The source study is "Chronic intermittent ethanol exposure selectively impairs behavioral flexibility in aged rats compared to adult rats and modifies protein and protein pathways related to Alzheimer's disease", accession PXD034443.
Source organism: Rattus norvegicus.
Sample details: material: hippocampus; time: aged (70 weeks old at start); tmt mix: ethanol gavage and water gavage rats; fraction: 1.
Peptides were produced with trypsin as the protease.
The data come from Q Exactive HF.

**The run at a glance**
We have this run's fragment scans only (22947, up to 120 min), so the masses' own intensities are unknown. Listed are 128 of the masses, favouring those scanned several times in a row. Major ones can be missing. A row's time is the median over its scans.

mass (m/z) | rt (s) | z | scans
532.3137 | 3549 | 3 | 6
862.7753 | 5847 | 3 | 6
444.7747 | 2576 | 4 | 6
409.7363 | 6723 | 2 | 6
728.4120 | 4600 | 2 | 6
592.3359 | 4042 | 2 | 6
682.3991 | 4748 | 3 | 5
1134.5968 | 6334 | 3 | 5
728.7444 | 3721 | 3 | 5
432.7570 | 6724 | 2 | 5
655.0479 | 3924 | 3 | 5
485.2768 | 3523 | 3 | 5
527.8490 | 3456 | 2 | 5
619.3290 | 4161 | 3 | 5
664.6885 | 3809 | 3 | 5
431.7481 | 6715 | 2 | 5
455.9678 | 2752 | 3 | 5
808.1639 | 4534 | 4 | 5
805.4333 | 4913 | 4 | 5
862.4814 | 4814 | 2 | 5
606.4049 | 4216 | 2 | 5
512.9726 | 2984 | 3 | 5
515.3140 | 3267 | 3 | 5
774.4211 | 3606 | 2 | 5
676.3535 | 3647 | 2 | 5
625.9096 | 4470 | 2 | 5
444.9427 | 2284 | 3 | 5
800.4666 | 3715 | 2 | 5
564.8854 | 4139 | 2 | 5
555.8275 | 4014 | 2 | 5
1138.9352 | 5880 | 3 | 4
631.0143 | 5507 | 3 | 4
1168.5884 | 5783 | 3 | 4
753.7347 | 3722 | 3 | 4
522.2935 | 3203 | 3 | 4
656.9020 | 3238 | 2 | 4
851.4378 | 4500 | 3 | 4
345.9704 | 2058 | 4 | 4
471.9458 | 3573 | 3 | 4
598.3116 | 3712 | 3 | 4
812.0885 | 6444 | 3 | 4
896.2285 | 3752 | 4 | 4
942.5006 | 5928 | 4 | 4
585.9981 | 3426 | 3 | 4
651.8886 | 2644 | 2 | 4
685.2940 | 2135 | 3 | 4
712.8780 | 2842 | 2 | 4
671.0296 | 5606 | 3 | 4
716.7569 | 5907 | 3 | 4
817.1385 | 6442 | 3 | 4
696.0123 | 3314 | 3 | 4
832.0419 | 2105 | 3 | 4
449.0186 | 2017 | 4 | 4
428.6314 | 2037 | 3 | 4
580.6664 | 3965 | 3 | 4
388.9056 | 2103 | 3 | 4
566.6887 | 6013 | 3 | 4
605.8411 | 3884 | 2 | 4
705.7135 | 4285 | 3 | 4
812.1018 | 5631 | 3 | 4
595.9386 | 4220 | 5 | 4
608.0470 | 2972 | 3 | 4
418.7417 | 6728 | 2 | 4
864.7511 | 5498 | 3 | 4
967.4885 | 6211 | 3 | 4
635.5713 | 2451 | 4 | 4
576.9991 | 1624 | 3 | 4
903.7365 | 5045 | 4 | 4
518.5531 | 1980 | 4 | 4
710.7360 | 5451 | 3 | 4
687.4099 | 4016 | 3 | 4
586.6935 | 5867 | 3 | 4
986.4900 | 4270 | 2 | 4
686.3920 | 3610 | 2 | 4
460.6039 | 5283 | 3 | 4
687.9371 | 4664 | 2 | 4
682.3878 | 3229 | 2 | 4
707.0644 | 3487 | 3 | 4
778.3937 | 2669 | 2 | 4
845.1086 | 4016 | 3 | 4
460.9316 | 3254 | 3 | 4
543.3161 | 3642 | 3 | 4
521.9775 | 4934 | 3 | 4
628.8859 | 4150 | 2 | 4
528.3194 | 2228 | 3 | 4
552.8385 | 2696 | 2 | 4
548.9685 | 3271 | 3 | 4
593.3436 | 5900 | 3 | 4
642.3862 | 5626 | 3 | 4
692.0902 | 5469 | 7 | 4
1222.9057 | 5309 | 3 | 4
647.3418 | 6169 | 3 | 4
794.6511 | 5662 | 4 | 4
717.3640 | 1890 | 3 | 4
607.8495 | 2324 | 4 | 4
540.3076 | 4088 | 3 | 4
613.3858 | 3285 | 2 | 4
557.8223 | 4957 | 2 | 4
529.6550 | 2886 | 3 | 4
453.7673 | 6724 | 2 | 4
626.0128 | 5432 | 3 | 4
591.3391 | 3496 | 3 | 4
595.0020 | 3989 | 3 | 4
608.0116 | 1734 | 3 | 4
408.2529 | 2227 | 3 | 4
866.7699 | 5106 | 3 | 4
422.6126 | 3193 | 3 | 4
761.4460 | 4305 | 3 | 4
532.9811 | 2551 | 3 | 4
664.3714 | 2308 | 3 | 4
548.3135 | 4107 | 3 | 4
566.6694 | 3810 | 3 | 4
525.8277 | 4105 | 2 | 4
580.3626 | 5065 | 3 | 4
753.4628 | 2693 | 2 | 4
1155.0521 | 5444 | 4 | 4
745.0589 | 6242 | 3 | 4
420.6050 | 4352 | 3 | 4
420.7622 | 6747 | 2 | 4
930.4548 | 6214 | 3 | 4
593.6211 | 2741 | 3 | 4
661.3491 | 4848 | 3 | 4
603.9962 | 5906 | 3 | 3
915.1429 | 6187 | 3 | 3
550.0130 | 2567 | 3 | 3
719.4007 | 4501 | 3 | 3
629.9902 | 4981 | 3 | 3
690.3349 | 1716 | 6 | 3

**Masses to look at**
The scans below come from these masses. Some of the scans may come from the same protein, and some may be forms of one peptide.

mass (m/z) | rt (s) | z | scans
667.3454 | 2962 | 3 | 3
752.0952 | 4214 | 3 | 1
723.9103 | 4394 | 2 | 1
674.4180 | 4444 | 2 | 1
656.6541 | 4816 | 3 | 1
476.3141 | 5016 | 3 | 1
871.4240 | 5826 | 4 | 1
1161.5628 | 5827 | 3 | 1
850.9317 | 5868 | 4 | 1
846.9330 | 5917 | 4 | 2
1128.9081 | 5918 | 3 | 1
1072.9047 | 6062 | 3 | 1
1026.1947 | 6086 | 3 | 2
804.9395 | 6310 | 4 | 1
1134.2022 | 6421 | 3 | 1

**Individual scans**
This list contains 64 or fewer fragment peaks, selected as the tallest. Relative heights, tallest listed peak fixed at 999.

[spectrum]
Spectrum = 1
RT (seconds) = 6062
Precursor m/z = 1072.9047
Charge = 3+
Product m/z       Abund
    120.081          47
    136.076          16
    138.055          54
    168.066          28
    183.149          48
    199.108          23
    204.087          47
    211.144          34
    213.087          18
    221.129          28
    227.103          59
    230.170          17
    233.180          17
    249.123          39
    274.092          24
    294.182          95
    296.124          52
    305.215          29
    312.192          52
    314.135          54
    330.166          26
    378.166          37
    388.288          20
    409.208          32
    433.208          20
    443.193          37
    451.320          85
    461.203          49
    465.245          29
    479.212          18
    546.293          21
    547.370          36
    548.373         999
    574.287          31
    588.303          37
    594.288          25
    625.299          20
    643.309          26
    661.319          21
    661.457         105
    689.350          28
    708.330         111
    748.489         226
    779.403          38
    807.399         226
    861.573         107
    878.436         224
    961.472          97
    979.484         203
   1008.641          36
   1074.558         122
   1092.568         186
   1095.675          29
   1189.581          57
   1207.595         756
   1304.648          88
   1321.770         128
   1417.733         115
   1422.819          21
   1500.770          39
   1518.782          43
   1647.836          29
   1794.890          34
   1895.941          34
Peptide: (tmtpro)-C(cam)ENVATLDPITFETPESFISLPK(tmtpro)
Probability correct: 99%
From: Neurexin-1 (Nrxn1, Q63372)
Peak identities: y2 = 548.373 | b8 = 1207.595 | b4 = 807.399 | y4 = 748.489 | b5 = 878.436 | b6 = 979.484 | b7 = 1092.568 | y9 = 1321.770 | b7-H2O = 1074.558 | b10 = 1417.733 | b3 = 708.330 | y5 = 861.573 | y3 = 661.457 | b6-H2O = 961.472 | internal PIT-H2O = 294.182 | b9 = 1304.648 | y1 = 451.320 | internal PE = 227.103 | b8-H2O = 1189.581 | internal PES = 314.135 | internal PES-H2O = 296.124 | internal PIT = 312.192 | internal PESF = 461.203 | internal PI-CO = 183.149 | imm F = 120.081 | b11 = 1518.782 | internal TF = 249.123 | b11-H2O = 1500.770 | a4 = 779.403 | internal TFE = 378.166 | internal PITFE = 588.303 | y6 = 1008.641 | b14 = 1895.941 | internal PI = 211.144 | b13 = 1794.890 | internal PESFI = 574.287 | y7 = 1095.675 | b12-H2O = 1647.836 | whole tag = 305.215 | b1 = 465.245 | internal PITFET = 689.350 | internal TF-CO = 221.129 | internal TLD = 330.166 | b2 = 594.288 | internal TP = 199.108 | internal PESFIS = 661.319 | y10 = 1422.819 | internal TFET = 479.212 | internal DP = 213.087

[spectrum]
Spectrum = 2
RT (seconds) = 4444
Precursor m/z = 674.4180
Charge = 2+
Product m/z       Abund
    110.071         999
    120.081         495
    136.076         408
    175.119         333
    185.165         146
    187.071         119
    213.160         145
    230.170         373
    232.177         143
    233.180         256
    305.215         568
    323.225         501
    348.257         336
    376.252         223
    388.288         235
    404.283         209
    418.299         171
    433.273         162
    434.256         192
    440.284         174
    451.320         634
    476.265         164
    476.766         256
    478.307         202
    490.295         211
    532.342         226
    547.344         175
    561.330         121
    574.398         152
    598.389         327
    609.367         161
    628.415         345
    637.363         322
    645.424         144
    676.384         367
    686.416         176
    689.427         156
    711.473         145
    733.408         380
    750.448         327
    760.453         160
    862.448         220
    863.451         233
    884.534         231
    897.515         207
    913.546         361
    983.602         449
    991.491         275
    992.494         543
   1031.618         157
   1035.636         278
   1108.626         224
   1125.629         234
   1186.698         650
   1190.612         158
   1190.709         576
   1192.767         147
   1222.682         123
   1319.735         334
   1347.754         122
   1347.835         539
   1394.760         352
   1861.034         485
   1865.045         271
Peptide: (tmtpro)-AGGFLFK(tmtpro)
Probability correct: 99%
From: Synemin (Synm, G3V9G5)
Peak identities: y1 = 451.320 | whole tag = 305.215 | precursor = 1347.835 | imm F = 120.081 | a1 = 348.257 | b5 = 750.448 | y2 = 598.389 | b4 = 637.363 | b1 = 376.252 | b3 = 490.295 | b6 = 897.515 | b2 = 433.273 | a4 = 609.367 | y3 = 711.473

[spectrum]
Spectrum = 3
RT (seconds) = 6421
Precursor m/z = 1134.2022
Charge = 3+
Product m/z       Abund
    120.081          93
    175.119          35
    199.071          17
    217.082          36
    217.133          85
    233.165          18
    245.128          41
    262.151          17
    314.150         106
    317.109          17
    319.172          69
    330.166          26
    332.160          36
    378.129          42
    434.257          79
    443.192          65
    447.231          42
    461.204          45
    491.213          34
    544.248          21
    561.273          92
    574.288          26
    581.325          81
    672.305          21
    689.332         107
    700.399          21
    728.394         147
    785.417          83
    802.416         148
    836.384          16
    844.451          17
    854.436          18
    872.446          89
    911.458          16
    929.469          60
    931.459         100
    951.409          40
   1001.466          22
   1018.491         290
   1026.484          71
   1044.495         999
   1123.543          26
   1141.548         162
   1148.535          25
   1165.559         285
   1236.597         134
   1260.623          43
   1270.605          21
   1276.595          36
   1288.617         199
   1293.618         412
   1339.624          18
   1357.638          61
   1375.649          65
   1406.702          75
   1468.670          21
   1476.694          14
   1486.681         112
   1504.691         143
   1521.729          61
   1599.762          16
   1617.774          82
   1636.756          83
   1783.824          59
Peptide: (tmtpro)-EFFGSGDPFSELFDDLGAFSELQNQGSR
Probability correct: 99%
From: DnaJ heat shock protein family (Hsp40) member B2 (Dnajb2, A0A8I6A3U5)
Peak identities: b7 = 1044.495 | y12 = 1293.618 | y9 = 1018.491 | y10 = 1165.559 | b9 = 1288.617 | b8 = 1141.548 | y7 = 802.416 | b3 = 728.394 | b11 = 1504.691 | y11 = 1236.597 | b11-H2O = 1486.681 | y6 = 689.332 | internal PFS-H2O = 314.150 | y8 = 931.459 | imm F = 120.081 | y5 = 561.273 | b5 = 872.446 | internal PF-CO = 217.133 | b4 = 785.417 | y15 = 1636.756 | b12 = 1617.774 | b2 = 581.325 | b1 = 434.257 | y13 = 1406.702 | b7-H2O = 1026.484 | y3 = 319.172 | b10 = 1375.649 | b10-H2O = 1357.638 | y14 = 1521.729 | b6 = 929.469 | y16 = 1783.824 | internal PFSE = 461.204 | a9 = 1260.623 | internal FDD = 378.129 | y4 = 447.231 | internal PF = 245.128 | internal PFS = 332.160 | y12-NH3 = 1276.595 | internal SE = 217.082 | y1 = 175.119 | internal LFDD = 491.213 | internal SEL = 330.166 | b8-H2O = 1123.543 | internal PFSEL = 574.288 | y10-NH3 = 1148.535 | y9-NH3 = 1001.466 | y6-NH3 = 672.305 | a3 = 700.399 | b9-H2O = 1270.605 | y5-NH3 = 544.248 | b5-H2O = 854.436 | internal SE-H2O = 199.071 | a5 = 844.451 | internal GSGD = 317.109 | y2 = 262.151 | b6-H2O = 911.458 | b12-H2O = 1599.762 | a11 = 1476.694

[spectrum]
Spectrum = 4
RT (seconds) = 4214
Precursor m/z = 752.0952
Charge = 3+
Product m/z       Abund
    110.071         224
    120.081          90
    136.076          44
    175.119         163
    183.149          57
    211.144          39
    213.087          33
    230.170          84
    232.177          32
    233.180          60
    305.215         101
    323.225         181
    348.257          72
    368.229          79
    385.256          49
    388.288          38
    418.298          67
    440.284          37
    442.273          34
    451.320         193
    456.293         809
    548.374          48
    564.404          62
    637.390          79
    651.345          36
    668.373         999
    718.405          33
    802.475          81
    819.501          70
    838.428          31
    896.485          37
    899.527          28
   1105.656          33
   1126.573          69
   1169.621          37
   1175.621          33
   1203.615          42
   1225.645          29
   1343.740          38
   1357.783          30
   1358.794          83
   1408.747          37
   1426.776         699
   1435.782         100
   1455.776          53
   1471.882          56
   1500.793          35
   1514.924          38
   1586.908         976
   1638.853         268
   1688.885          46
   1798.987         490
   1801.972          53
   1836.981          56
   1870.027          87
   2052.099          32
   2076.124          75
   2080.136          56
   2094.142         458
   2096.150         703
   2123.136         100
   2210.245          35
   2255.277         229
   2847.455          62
Peptide: (tmtpro)-IGSTRPLVTELDPDAPIR
Probability correct: 99%
From: Nuclear pore complex protein Nup107 (Nup107, P52590)
Peak identities: y6 = 668.373 | b12 = 1586.908 | y4 = 456.293 | b14 = 1798.987 | y1 = 175.119 | whole tag = 305.215 | y13 = 1435.782 | b15 = 1870.027 | b10 = 1358.794 | b5-NH3 = 802.475 | y3-NH3 = 368.229 | b5 = 819.501 | y10 = 1126.573 | b1 = 418.298 | internal PL-CO = 183.149 | y17 = 1836.981 | b11 = 1471.882 | y3 = 385.256 | internal PL = 211.144 | y8 = 896.485 | y6-NH3 = 651.345 | internal DP = 213.087 | y11 = 1225.645 | b6-NH3 = 899.527

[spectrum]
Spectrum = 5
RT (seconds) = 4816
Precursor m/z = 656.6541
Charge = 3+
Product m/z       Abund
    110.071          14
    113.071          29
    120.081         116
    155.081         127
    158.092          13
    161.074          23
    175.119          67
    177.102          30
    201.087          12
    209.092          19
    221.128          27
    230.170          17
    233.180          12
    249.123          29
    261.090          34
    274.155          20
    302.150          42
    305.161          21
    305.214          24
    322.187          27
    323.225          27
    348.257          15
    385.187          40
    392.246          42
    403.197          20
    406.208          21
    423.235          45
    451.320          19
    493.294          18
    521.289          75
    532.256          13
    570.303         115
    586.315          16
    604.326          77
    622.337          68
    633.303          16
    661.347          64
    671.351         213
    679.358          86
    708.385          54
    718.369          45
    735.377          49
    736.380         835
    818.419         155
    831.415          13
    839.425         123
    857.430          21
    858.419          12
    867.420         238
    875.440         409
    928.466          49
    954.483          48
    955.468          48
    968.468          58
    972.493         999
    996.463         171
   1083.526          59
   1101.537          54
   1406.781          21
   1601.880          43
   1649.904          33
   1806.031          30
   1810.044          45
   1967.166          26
Peptide: (tmtpro)-SETGGMEPGFTFTFR
Probability correct: 99%
From: DnaJ heat shock protein family (Hsp40) member B2 (Dnajb2, A0A8I6A3U5)
Peak identities: y8 = 972.493 | b5 = 736.380 | y7 = 875.440 | b6 = 867.420 | y5 = 671.351 | b7 = 996.463 | y6 = 818.419 | internal PG = 155.081 | a6 = 839.425 | imm F = 120.081 | y4 = 570.303 | b4 = 679.358 | b3-H2O = 604.326 | b2 = 521.289 | b3 = 622.337 | y1 = 175.119 | b4-H2O = 661.347 | y9-H2O = 1083.526 | a7 = 968.468 | y9 = 1101.537 | a5 = 708.385 | y8-H2O = 954.483 | y8-NH3 = 955.468 | y3 = 423.235 | b5-H2O = 718.369 | internal PGF = 302.150 | b1 = 392.246 | internal ME = 261.090 | internal FT = 249.123 | y2 = 322.187 | internal FT-CO = 221.128 | whole tag = 305.214 | y7-H2O = 857.430 | y3-NH3 = 406.208 | y2-NH3 = 305.161 | internal PGFT = 403.197 | a2 = 493.294 | y1-NH3 = 158.092 | y7-NH3 = 858.419

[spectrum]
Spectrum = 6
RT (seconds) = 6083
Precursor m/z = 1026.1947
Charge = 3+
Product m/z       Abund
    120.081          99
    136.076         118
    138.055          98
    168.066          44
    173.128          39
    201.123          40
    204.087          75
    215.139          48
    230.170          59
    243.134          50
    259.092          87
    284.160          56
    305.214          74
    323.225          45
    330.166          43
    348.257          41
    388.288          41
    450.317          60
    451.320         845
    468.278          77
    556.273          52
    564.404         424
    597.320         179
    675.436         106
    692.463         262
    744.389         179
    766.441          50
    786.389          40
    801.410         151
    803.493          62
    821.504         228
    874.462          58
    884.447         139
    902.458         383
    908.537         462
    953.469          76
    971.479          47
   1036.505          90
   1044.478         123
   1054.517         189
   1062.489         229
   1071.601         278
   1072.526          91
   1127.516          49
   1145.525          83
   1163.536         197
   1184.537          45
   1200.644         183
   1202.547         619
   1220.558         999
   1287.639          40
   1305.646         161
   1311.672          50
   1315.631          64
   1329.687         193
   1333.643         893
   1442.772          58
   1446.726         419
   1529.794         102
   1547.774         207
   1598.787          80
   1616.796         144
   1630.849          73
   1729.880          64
Peptide: (tmtpro)-YEFGTC(cam)TGILTSLEEYSEQLK(tmtpro)
Probability correct: 99%
From: D-glutamate cyclase, mitochondrial (Dglucy, D4A9W3)
Peak identities: b8 = 1220.558 | b9 = 1333.643 | y1 = 451.320 | b8-H2O = 1202.547 | y5 = 908.537 | y2 = 564.404 | b10 = 1446.726 | b5 = 902.458 | y6 = 1071.601 | y3 = 692.463 | b6 = 1062.489 | y4 = 821.504 | b11 = 1547.774 | b7 = 1163.536 | y8 = 1329.687 | y7 = 1200.644 | b2 = 597.320 | b3 = 744.389 | a9 = 1305.646 | b4 = 801.410 | b12-H2O = 1616.796 | b5-H2O = 884.447 | b6-H2O = 1044.478 | imm Y = 136.076 | y3-NH3 = 675.436 | y10 = 1529.794 | imm F = 120.081 | internal EE = 259.092 | b7-H2O = 1145.525 | b1 = 468.278 | whole tag = 305.214 | y11 = 1630.849 | b9-H2O = 1315.631 | b13-H2O = 1729.880 | y4-H2O = 803.493 | y9 = 1442.772 | a5 = 874.462 | internal LE = 243.134 | y8-H2O = 1311.672 | internal LT = 215.139 | internal SLE = 330.166 | internal SL = 201.123 | internal SL-CO = 173.128

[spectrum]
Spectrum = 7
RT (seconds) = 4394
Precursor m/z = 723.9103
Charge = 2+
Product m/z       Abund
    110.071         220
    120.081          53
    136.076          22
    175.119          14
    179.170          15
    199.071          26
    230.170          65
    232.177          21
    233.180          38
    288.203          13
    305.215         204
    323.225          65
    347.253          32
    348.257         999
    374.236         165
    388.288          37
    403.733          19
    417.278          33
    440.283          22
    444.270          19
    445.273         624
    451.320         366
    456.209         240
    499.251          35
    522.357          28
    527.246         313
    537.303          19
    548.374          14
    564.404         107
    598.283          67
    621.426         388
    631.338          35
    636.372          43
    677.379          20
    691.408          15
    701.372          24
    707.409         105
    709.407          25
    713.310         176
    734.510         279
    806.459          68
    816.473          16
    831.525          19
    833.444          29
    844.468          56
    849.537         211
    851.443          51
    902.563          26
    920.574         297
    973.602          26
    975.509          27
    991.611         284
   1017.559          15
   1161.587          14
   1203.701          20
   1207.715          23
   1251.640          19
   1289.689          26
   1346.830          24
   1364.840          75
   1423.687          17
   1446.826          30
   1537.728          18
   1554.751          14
Peptide: (tmtpro)-C(triox)AADLGLK(tmtpro)
Probability correct: 90%
From: Adenosine 5'-monophosphoramidase HINT1 (Hint1, P62959)
Peak identities: y3 = 621.426 | y1 = 451.320 | b2 = 527.246 | y6 = 920.574 | y7 = 991.611 | y4 = 734.510 | b1 = 456.209 | y5 = 849.537 | whole tag = 305.215 | b4 = 713.310 | y2 = 564.404 | b3 = 598.283 | a2 = 499.251 | y7-H2O = 973.602 | y6-H2O = 902.563 | y5-H2O = 831.525

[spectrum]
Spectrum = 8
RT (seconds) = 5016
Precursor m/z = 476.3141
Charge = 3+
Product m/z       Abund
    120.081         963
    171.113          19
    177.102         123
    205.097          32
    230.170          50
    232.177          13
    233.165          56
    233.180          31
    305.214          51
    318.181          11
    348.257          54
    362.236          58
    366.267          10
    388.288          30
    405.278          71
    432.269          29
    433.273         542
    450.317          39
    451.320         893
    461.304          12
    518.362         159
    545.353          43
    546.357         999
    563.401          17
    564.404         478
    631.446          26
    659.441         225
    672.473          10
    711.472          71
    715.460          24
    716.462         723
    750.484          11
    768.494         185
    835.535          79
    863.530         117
Peptide: (tmtpro)-GAIIGFLK(tmtpro)
Probability correct: 99%
From: Alpha-tubulin N-acetyltransferase 1 (Atat1, Q6MG11)
Peak identities: b3 = 546.357 | imm F = 120.081 | y1 = 451.320 | b5 = 716.462 | b2 = 433.273 | y2 = 564.404 | b4 = 659.441 | y4 = 768.494 | a3 = 518.362 | internal GF-CO = 177.102 | b6 = 863.530 | a6 = 835.535 | a2 = 405.278 | y3 = 711.472 | b1 = 362.236 | whole tag = 305.214 | internal GF = 205.097 | a4 = 631.446 | internal IG = 171.113 | internal IGF = 318.181 | y4-H2O = 750.484

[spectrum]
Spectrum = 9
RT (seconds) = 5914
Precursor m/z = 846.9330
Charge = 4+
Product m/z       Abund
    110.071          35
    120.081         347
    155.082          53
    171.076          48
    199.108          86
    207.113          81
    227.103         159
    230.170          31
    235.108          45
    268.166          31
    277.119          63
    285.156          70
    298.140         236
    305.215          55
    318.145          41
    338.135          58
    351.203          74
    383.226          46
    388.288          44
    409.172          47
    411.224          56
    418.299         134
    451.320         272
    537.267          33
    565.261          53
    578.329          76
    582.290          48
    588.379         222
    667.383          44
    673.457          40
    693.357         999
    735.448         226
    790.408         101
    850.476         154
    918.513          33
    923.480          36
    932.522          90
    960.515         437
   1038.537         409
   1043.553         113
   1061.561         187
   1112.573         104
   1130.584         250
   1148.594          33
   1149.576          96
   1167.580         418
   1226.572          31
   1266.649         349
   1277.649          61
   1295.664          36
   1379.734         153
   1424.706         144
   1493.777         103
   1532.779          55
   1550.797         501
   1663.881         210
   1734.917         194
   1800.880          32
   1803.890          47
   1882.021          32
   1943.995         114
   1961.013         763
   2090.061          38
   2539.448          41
Peptide: (tmtpro)-IC(cam)DPGLTSFEPEALGNLVEGMDFHK(tmtpro)
Probability correct: 99%
From: Calcium/calmodulin-dependent protein kinase type II subunit gamma (Camk2g, P11730)
Peak identities: b3 = 693.357 | y15 = 1961.013 | y11 = 1550.797 | b6 = 960.515 | y7 = 1167.580 | y6 = 1038.537 | y8 = 1266.649 | imm F = 120.081 | y1 = 451.320 | b8-H2O = 1130.584 | internal PEA = 298.140 | y3 = 735.448 | y2 = 588.379 | y12 = 1663.881 | y13 = 1734.917 | b7 = 1061.561 | internal EP = 227.103 | y4 = 850.476 | y9 = 1379.734 | b10 = 1424.706 | b1 = 418.299 | y15-NH3 = 1943.995 | b7-H2O = 1043.553 | y10 = 1493.777 | b4 = 790.408 | y7-H2O = 1149.576 | a6 = 932.522 | internal EP-CO = 199.108 | internal SF-CO = 207.113 | b2 = 578.329 | internal LGN = 285.156 | internal FE = 277.119 | b9-H2O = 1277.649 | internal PEAL = 411.224 | whole tag = 305.215 | y11-H2O = 1532.779 | internal PG = 155.082 | internal PEALGN = 582.290 | internal SF = 235.108 | y16 = 2090.061 | y14-H2O^2+ = 923.480 | b9 = 1295.664 | imm H = 110.071 | b8 = 1148.594 | internal PGL = 268.166

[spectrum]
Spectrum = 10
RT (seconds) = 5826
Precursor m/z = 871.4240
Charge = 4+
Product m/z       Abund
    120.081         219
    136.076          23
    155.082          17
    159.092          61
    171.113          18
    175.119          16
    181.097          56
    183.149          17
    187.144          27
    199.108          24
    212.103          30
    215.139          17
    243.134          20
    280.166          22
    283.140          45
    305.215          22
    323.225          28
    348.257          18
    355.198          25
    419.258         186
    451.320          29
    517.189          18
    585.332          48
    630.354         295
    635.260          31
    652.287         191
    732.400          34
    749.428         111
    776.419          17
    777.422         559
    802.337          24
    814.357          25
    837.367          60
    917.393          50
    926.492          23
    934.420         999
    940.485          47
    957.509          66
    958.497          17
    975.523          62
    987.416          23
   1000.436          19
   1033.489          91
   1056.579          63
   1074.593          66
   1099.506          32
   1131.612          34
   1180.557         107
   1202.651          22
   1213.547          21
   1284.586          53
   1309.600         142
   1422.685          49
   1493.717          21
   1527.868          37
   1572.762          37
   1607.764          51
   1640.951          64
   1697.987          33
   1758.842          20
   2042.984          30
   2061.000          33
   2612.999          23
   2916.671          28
Peptide: (tmtpro)-NPNFPTVGAGSEDWVNAIEFVPGQPYC(cam)GR
Probability correct: 99%
From: RING-type E3 ubiquitin transferase (Mkrn1, A0A0G2QC40)
Peak identities: y8 = 934.420 | b4 = 777.422 | b3 = 630.354 | imm F = 120.081 | y5 = 652.287 | b1 = 419.258 | y11 = 1309.600 | a4 = 749.428 | y10 = 1180.557 | y9 = 1033.489 | b7 = 1074.593 | b6-H2O = 957.509 | b7-H2O = 1056.579 | b6 = 975.523 | imm W = 159.092 | y7 = 837.367 | internal PT-H2O = 181.097 | y14 = 1607.764 | y8-NH3 = 917.393 | y12 = 1422.685 | internal PGQ = 283.140 | b13-H2O = 1572.762 | b8 = 1131.612 | b17 = 2061.000 | y5-NH3 = 635.260 | internal PN = 212.103 | b17-H2O = 2042.984 | internal PTVG = 355.198 | internal PT = 199.108 | imm Y = 136.076 | b9 = 1202.651 | whole tag = 305.215 | y13 = 1493.717 | b14-H2O = 1758.842 | internal IE = 243.134 | internal PT-CO = 171.113 | internal IE-CO = 215.139 | internal PG = 155.082 | b6-NH3 = 958.497 | y1 = 175.119

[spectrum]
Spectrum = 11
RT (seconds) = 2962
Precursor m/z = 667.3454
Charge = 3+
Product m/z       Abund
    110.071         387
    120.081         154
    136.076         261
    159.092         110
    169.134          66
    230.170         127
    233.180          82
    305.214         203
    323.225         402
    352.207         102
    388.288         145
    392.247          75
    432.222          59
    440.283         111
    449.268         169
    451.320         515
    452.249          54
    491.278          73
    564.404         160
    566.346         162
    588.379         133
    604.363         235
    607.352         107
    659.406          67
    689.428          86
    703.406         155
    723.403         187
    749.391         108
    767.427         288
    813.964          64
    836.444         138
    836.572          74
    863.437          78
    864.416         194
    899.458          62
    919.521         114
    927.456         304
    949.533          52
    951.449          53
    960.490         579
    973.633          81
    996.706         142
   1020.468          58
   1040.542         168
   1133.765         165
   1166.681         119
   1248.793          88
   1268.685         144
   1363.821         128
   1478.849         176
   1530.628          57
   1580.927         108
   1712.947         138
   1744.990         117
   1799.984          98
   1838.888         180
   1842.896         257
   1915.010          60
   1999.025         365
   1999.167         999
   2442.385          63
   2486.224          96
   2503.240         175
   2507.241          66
Peptide: (tmtpro)-GELYC(cam)LPC(cam)HDK(tmtpro)
Probability correct: 99%
From: LIM and senescent cell antigen-like-containing domain protein (RGD1560732_predicted, A6K3T2)
Peak identities: y5 = 960.490 | y1 = 451.320 | imm H = 110.071 | b5 = 927.456 | b4 = 767.427 | imm Y = 136.076 | b3 = 604.363 | whole tag = 305.214 | b6 = 1040.542 | y2 = 566.346 | y3 = 703.406 | y3^2+ = 352.207 | y4 = 863.437 | b2 = 491.278 | a5 = 899.458 | y4^2+ = 432.222

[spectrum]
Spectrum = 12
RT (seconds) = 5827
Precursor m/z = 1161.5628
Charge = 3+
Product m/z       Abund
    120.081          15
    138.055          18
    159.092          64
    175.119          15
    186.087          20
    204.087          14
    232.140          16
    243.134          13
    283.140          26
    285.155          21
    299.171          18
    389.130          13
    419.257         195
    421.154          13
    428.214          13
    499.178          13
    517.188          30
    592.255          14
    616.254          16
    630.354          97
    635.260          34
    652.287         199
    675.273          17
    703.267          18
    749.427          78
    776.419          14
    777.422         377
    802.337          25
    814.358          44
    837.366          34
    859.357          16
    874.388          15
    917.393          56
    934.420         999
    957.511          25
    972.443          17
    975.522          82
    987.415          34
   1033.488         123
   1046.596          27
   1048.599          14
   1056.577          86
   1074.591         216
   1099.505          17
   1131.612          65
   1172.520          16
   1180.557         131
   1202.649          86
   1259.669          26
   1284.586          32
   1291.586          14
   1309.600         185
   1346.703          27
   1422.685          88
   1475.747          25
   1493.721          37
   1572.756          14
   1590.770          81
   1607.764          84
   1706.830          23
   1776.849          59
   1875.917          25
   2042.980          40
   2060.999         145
The same neutral mass as scan 10, in a different charge state and at about the same time. Shared peaks include that scan's y7, y8, y9, y10, y11, y12, y13 and y14.
Peptide: (tmtpro)-NPNFPTVGAGSEDWVNAIEFVPGQPYC(cam)GR
Probability correct: 99%
From: RING-type E3 ubiquitin transferase (Mkrn1, A0A0G2QC40)
Peak identities: y8 = 934.420 | b4 = 777.422 | b7 = 1074.591 | y5 = 652.287 | b1 = 419.257 | y11 = 1309.600 | b17 = 2060.999 | y10 = 1180.557 | y9 = 1033.488 | b3 = 630.354 | y12 = 1422.685 | b9 = 1202.649 | b7-H2O = 1056.577 | y14 = 1607.764 | b6 = 975.522 | b13 = 1590.770 | a4 = 749.427 | b8 = 1131.612 | imm W = 159.092 | b14 = 1776.849 | y8-NH3 = 917.393 | b17-H2O = 2042.980 | y13 = 1493.721 | y7 = 837.366 | y5-NH3 = 635.260 | b11 = 1346.703 | a7 = 1046.596 | internal PGQ = 283.140 | b10 = 1259.669 | b15 = 1875.917 | b6-H2O = 957.511 | b12 = 1475.747 | y15 = 1706.830 | internal VNA = 285.155 | internal NA = 186.087 | internal NAI = 299.171 | y2 = 232.140 | imm F = 120.081 | y1 = 175.119 | b13-H2O = 1572.756 | y11-H2O = 1291.586 | internal NAIE = 428.214 | internal GSED = 389.130 | internal IE = 243.134 | internal PYC(cam) = 421.154

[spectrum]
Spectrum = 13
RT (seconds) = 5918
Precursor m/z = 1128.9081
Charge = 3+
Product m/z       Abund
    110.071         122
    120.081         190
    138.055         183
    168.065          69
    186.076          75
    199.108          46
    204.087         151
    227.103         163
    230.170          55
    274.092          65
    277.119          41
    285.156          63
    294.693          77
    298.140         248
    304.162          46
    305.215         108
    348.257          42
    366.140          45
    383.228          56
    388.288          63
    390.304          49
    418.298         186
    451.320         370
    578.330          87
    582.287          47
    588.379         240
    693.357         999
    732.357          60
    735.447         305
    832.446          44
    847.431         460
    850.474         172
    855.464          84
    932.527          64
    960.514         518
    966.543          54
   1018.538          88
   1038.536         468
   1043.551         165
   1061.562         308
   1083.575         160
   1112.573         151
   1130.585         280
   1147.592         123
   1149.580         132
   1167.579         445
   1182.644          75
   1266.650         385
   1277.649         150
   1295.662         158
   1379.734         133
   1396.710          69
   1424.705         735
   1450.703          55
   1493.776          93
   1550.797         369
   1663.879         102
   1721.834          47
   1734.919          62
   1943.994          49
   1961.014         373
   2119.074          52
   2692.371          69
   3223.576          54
Same neutral mass as scan 9, at another charge and at about the same time. Recurring here: scan 9's y7, y8, y9, y10, y11, y12, y13 and y15.
Peptide: (tmtpro)-IC(cam)DPGLTSFEPEALGNLVEGMDFHK(tmtpro)
Probability correct: 99%
From: Calcium/calmodulin-dependent protein kinase type II subunit gamma (Camk2g, P11730)
Peak identities: b3 = 693.357 | b10 = 1424.705 | b6 = 960.514 | y6 = 1038.536 | b5 = 847.431 | y7 = 1167.579 | y8 = 1266.650 | y15 = 1961.014 | y1 = 451.320 | y11 = 1550.797 | b7 = 1061.562 | y3 = 735.447 | b8-H2O = 1130.585 | internal PEA = 298.140 | y2 = 588.379 | imm F = 120.081 | b1 = 418.298 | y4 = 850.474 | b7-H2O = 1043.551 | internal EP = 227.103 | b9 = 1295.662 | b9-H2O = 1277.649 | y9 = 1379.734 | imm H = 110.071 | whole tag = 305.215 | y12 = 1663.879 | y10 = 1493.776 | b2 = 578.330 | y2^2+ = 294.693 | y22 = 2692.371 | a10 = 1396.710 | internal LGN = 285.156 | y13 = 1734.919 | b17 = 2119.074 | a1 = 390.304 | y15-NH3 = 1943.994 | internal PEALGN = 582.287 | b13 = 1721.834 | internal EP-CO = 199.108 | y12^2+ = 832.446 | internal FE = 277.119

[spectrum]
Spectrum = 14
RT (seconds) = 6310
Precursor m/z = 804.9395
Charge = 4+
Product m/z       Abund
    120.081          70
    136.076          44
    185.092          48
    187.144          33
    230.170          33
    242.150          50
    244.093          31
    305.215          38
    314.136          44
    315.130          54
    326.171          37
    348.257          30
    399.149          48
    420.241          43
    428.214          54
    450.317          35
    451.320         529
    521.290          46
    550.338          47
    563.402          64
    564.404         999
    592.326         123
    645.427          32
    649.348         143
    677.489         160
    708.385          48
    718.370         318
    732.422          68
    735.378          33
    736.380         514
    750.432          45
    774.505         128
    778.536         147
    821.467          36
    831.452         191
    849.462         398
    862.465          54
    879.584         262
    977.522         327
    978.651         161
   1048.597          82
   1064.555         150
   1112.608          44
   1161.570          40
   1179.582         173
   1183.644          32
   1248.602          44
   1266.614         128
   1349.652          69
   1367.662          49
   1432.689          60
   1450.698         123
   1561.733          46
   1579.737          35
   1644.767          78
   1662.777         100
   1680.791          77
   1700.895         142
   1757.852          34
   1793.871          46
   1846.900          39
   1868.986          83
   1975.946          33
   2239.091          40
Peptide: (tmtpro)-DTAGSLQSDSTTETIAENIVTTILK(tmtpro)
Probability correct: 99%
From: Synemin (Synm, G3V9G5)
Peak identities: y2 = 564.404 | y1 = 451.320 | b5 = 736.380 | b6 = 849.462 | b7 = 977.522 | b5-H2O = 718.370 | y5 = 879.584 | b6-H2O = 831.452 | b9 = 1179.582 | y6 = 978.651 | y3 = 677.489 | b8 = 1064.555 | y4 = 778.536 | b4 = 649.348 | b10 = 1266.614 | b12-H2O = 1450.698 | b3 = 592.326 | b14-H2O = 1680.791 | b11-H2O = 1349.652 | internal AEN = 315.130 | internal IAEN = 428.214 | internal LQ = 242.150 | b11 = 1367.662 | a5 = 708.385 | b15-H2O = 1793.871 | b2 = 521.290 | b10-H2O = 1248.602 | b1 = 420.241 | b9-H2O = 1161.570 | b19 = 2239.091 | whole tag = 305.215 | a6 = 821.467 | b13-H2O = 1579.737 | internal EN = 244.093

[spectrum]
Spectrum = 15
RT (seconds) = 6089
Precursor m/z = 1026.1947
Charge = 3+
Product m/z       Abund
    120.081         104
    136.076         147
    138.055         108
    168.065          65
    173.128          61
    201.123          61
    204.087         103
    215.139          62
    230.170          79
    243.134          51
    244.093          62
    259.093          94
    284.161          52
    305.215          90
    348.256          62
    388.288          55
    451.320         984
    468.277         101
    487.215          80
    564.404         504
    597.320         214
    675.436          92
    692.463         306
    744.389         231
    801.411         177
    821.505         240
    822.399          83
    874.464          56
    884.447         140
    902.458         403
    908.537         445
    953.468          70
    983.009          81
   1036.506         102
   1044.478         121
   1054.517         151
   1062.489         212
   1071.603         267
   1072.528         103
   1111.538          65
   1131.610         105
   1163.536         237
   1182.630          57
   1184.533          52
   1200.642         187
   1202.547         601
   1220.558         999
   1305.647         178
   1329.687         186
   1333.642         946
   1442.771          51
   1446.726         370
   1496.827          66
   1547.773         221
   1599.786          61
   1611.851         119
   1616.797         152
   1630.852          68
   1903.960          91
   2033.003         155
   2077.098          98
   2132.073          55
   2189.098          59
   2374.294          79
Same precursor as scan 6 and at about the same time. Shared peaks include scan 6's y3, y4, y5, y6, y7, y8, y9 and y11.
Peptide: (tmtpro)-YEFGTC(cam)TGILTSLEEYSEQLK(tmtpro)
Probability correct: 99%
From: D-glutamate cyclase, mitochondrial (Dglucy, D4A9W3)
Peak identities: b8 = 1220.558 | y1 = 451.320 | b9 = 1333.642 | b8-H2O = 1202.547 | y2 = 564.404 | y5 = 908.537 | b5 = 902.458 | b10 = 1446.726 | y3 = 692.463 | y6 = 1071.603 | y4 = 821.505 | b7 = 1163.536 | b3 = 744.389 | b11 = 1547.773 | b2 = 597.320 | b6 = 1062.489 | y7 = 1200.642 | y8 = 1329.687 | a9 = 1305.647 | b4 = 801.411 | b12-H2O = 1616.797 | imm Y = 136.076 | b5-H2O = 884.447 | b6-H2O = 1044.478 | imm F = 120.081 | b1 = 468.277 | internal EE = 259.093 | y3-NH3 = 675.436 | whole tag = 305.215 | y11 = 1630.852 | internal LT = 215.139 | internal SL-CO = 173.128 | internal SL = 201.123 | y7-H2O = 1182.630 | a5 = 874.464 | y9 = 1442.771 | internal LE = 243.134

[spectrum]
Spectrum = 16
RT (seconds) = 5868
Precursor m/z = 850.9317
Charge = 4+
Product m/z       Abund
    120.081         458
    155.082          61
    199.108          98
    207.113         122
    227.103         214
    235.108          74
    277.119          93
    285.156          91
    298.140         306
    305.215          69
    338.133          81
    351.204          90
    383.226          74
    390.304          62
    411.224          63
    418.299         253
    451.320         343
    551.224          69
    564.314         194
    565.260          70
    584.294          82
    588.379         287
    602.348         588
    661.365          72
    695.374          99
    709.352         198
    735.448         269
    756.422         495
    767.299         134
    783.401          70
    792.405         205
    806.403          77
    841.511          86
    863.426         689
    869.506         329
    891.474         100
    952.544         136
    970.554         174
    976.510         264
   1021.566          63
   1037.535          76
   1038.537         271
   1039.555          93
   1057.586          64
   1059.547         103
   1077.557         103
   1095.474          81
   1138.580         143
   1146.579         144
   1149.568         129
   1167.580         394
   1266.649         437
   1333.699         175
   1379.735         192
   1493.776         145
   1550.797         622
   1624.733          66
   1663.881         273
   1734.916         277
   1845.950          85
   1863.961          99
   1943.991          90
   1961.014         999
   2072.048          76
Peptide: no confident match

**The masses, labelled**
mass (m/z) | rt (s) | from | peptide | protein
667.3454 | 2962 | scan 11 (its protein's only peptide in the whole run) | (tmtpro)-GELYC(cam)LPC(cam)HDK(tmtpro) | LIM and senescent cell antigen-like-containing domain protein (A6K3T2) (rests on one peptide)
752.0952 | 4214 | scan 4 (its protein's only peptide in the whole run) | (tmtpro)-IGSTRPLVTELDPDAPIR | Nup107 (rests on one peptide)
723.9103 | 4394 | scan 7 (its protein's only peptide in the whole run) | (tmtpro)-C(triox)AADLGLK(tmtpro) | Hint1 (rests on one peptide)
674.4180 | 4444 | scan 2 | (tmtpro)-AGGFLFK(tmtpro) | Synm
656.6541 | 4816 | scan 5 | (tmtpro)-SETGGMEPGFTFTFR | Dnajb2
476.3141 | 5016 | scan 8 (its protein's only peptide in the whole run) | (tmtpro)-GAIIGFLK(tmtpro) | Atat1 (rests on one peptide)
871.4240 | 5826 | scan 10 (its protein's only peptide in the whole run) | (tmtpro)-NPNFPTVGAGSEDWVNAIEFVPGQPYC(cam)GR | Mkrn1 (rests on one peptide)
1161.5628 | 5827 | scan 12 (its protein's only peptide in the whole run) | (tmtpro)-NPNFPTVGAGSEDWVNAIEFVPGQPYC(cam)GR | Mkrn1 (rests on one peptide)
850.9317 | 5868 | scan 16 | not assigned | -
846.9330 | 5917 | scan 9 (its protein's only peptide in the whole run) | (tmtpro)-IC(cam)DPGLTSFEPEALGNLVEGMDFHK(tmtpro) | Camk2g (rests on one peptide)
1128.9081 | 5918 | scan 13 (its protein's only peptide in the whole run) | (tmtpro)-IC(cam)DPGLTSFEPEALGNLVEGMDFHK(tmtpro) | Camk2g (rests on one peptide)
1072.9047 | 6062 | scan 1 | (tmtpro)-C(cam)ENVATLDPITFETPESFISLPK(tmtpro) | Nrxn1
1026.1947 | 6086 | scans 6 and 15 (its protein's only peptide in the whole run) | (tmtpro)-YEFGTC(cam)TGILTSLEEYSEQLK(tmtpro) | Dglucy (rests on one peptide)
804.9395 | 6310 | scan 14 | (tmtpro)-DTAGSLQSDSTTETIAENIVTTILK(tmtpro) | Synm
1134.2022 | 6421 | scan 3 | (tmtpro)-EFFGSGDPFSELFDDLGAFSELQNQGSR | Dnajb2

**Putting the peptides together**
- Scans 2 and 14: 2 peptides of Synemin (Synm, G3V9G5). These scans cover residues 623-647 and 1058-1064 of its 1557 residues.
- Scans 3 and 5: 2 peptides of DnaJ heat shock protein family (Hsp40) member B2 (Dnajb2, A0A8I6A3U5). These scans cover residues 83-97 and 105-132 of its 324 residues.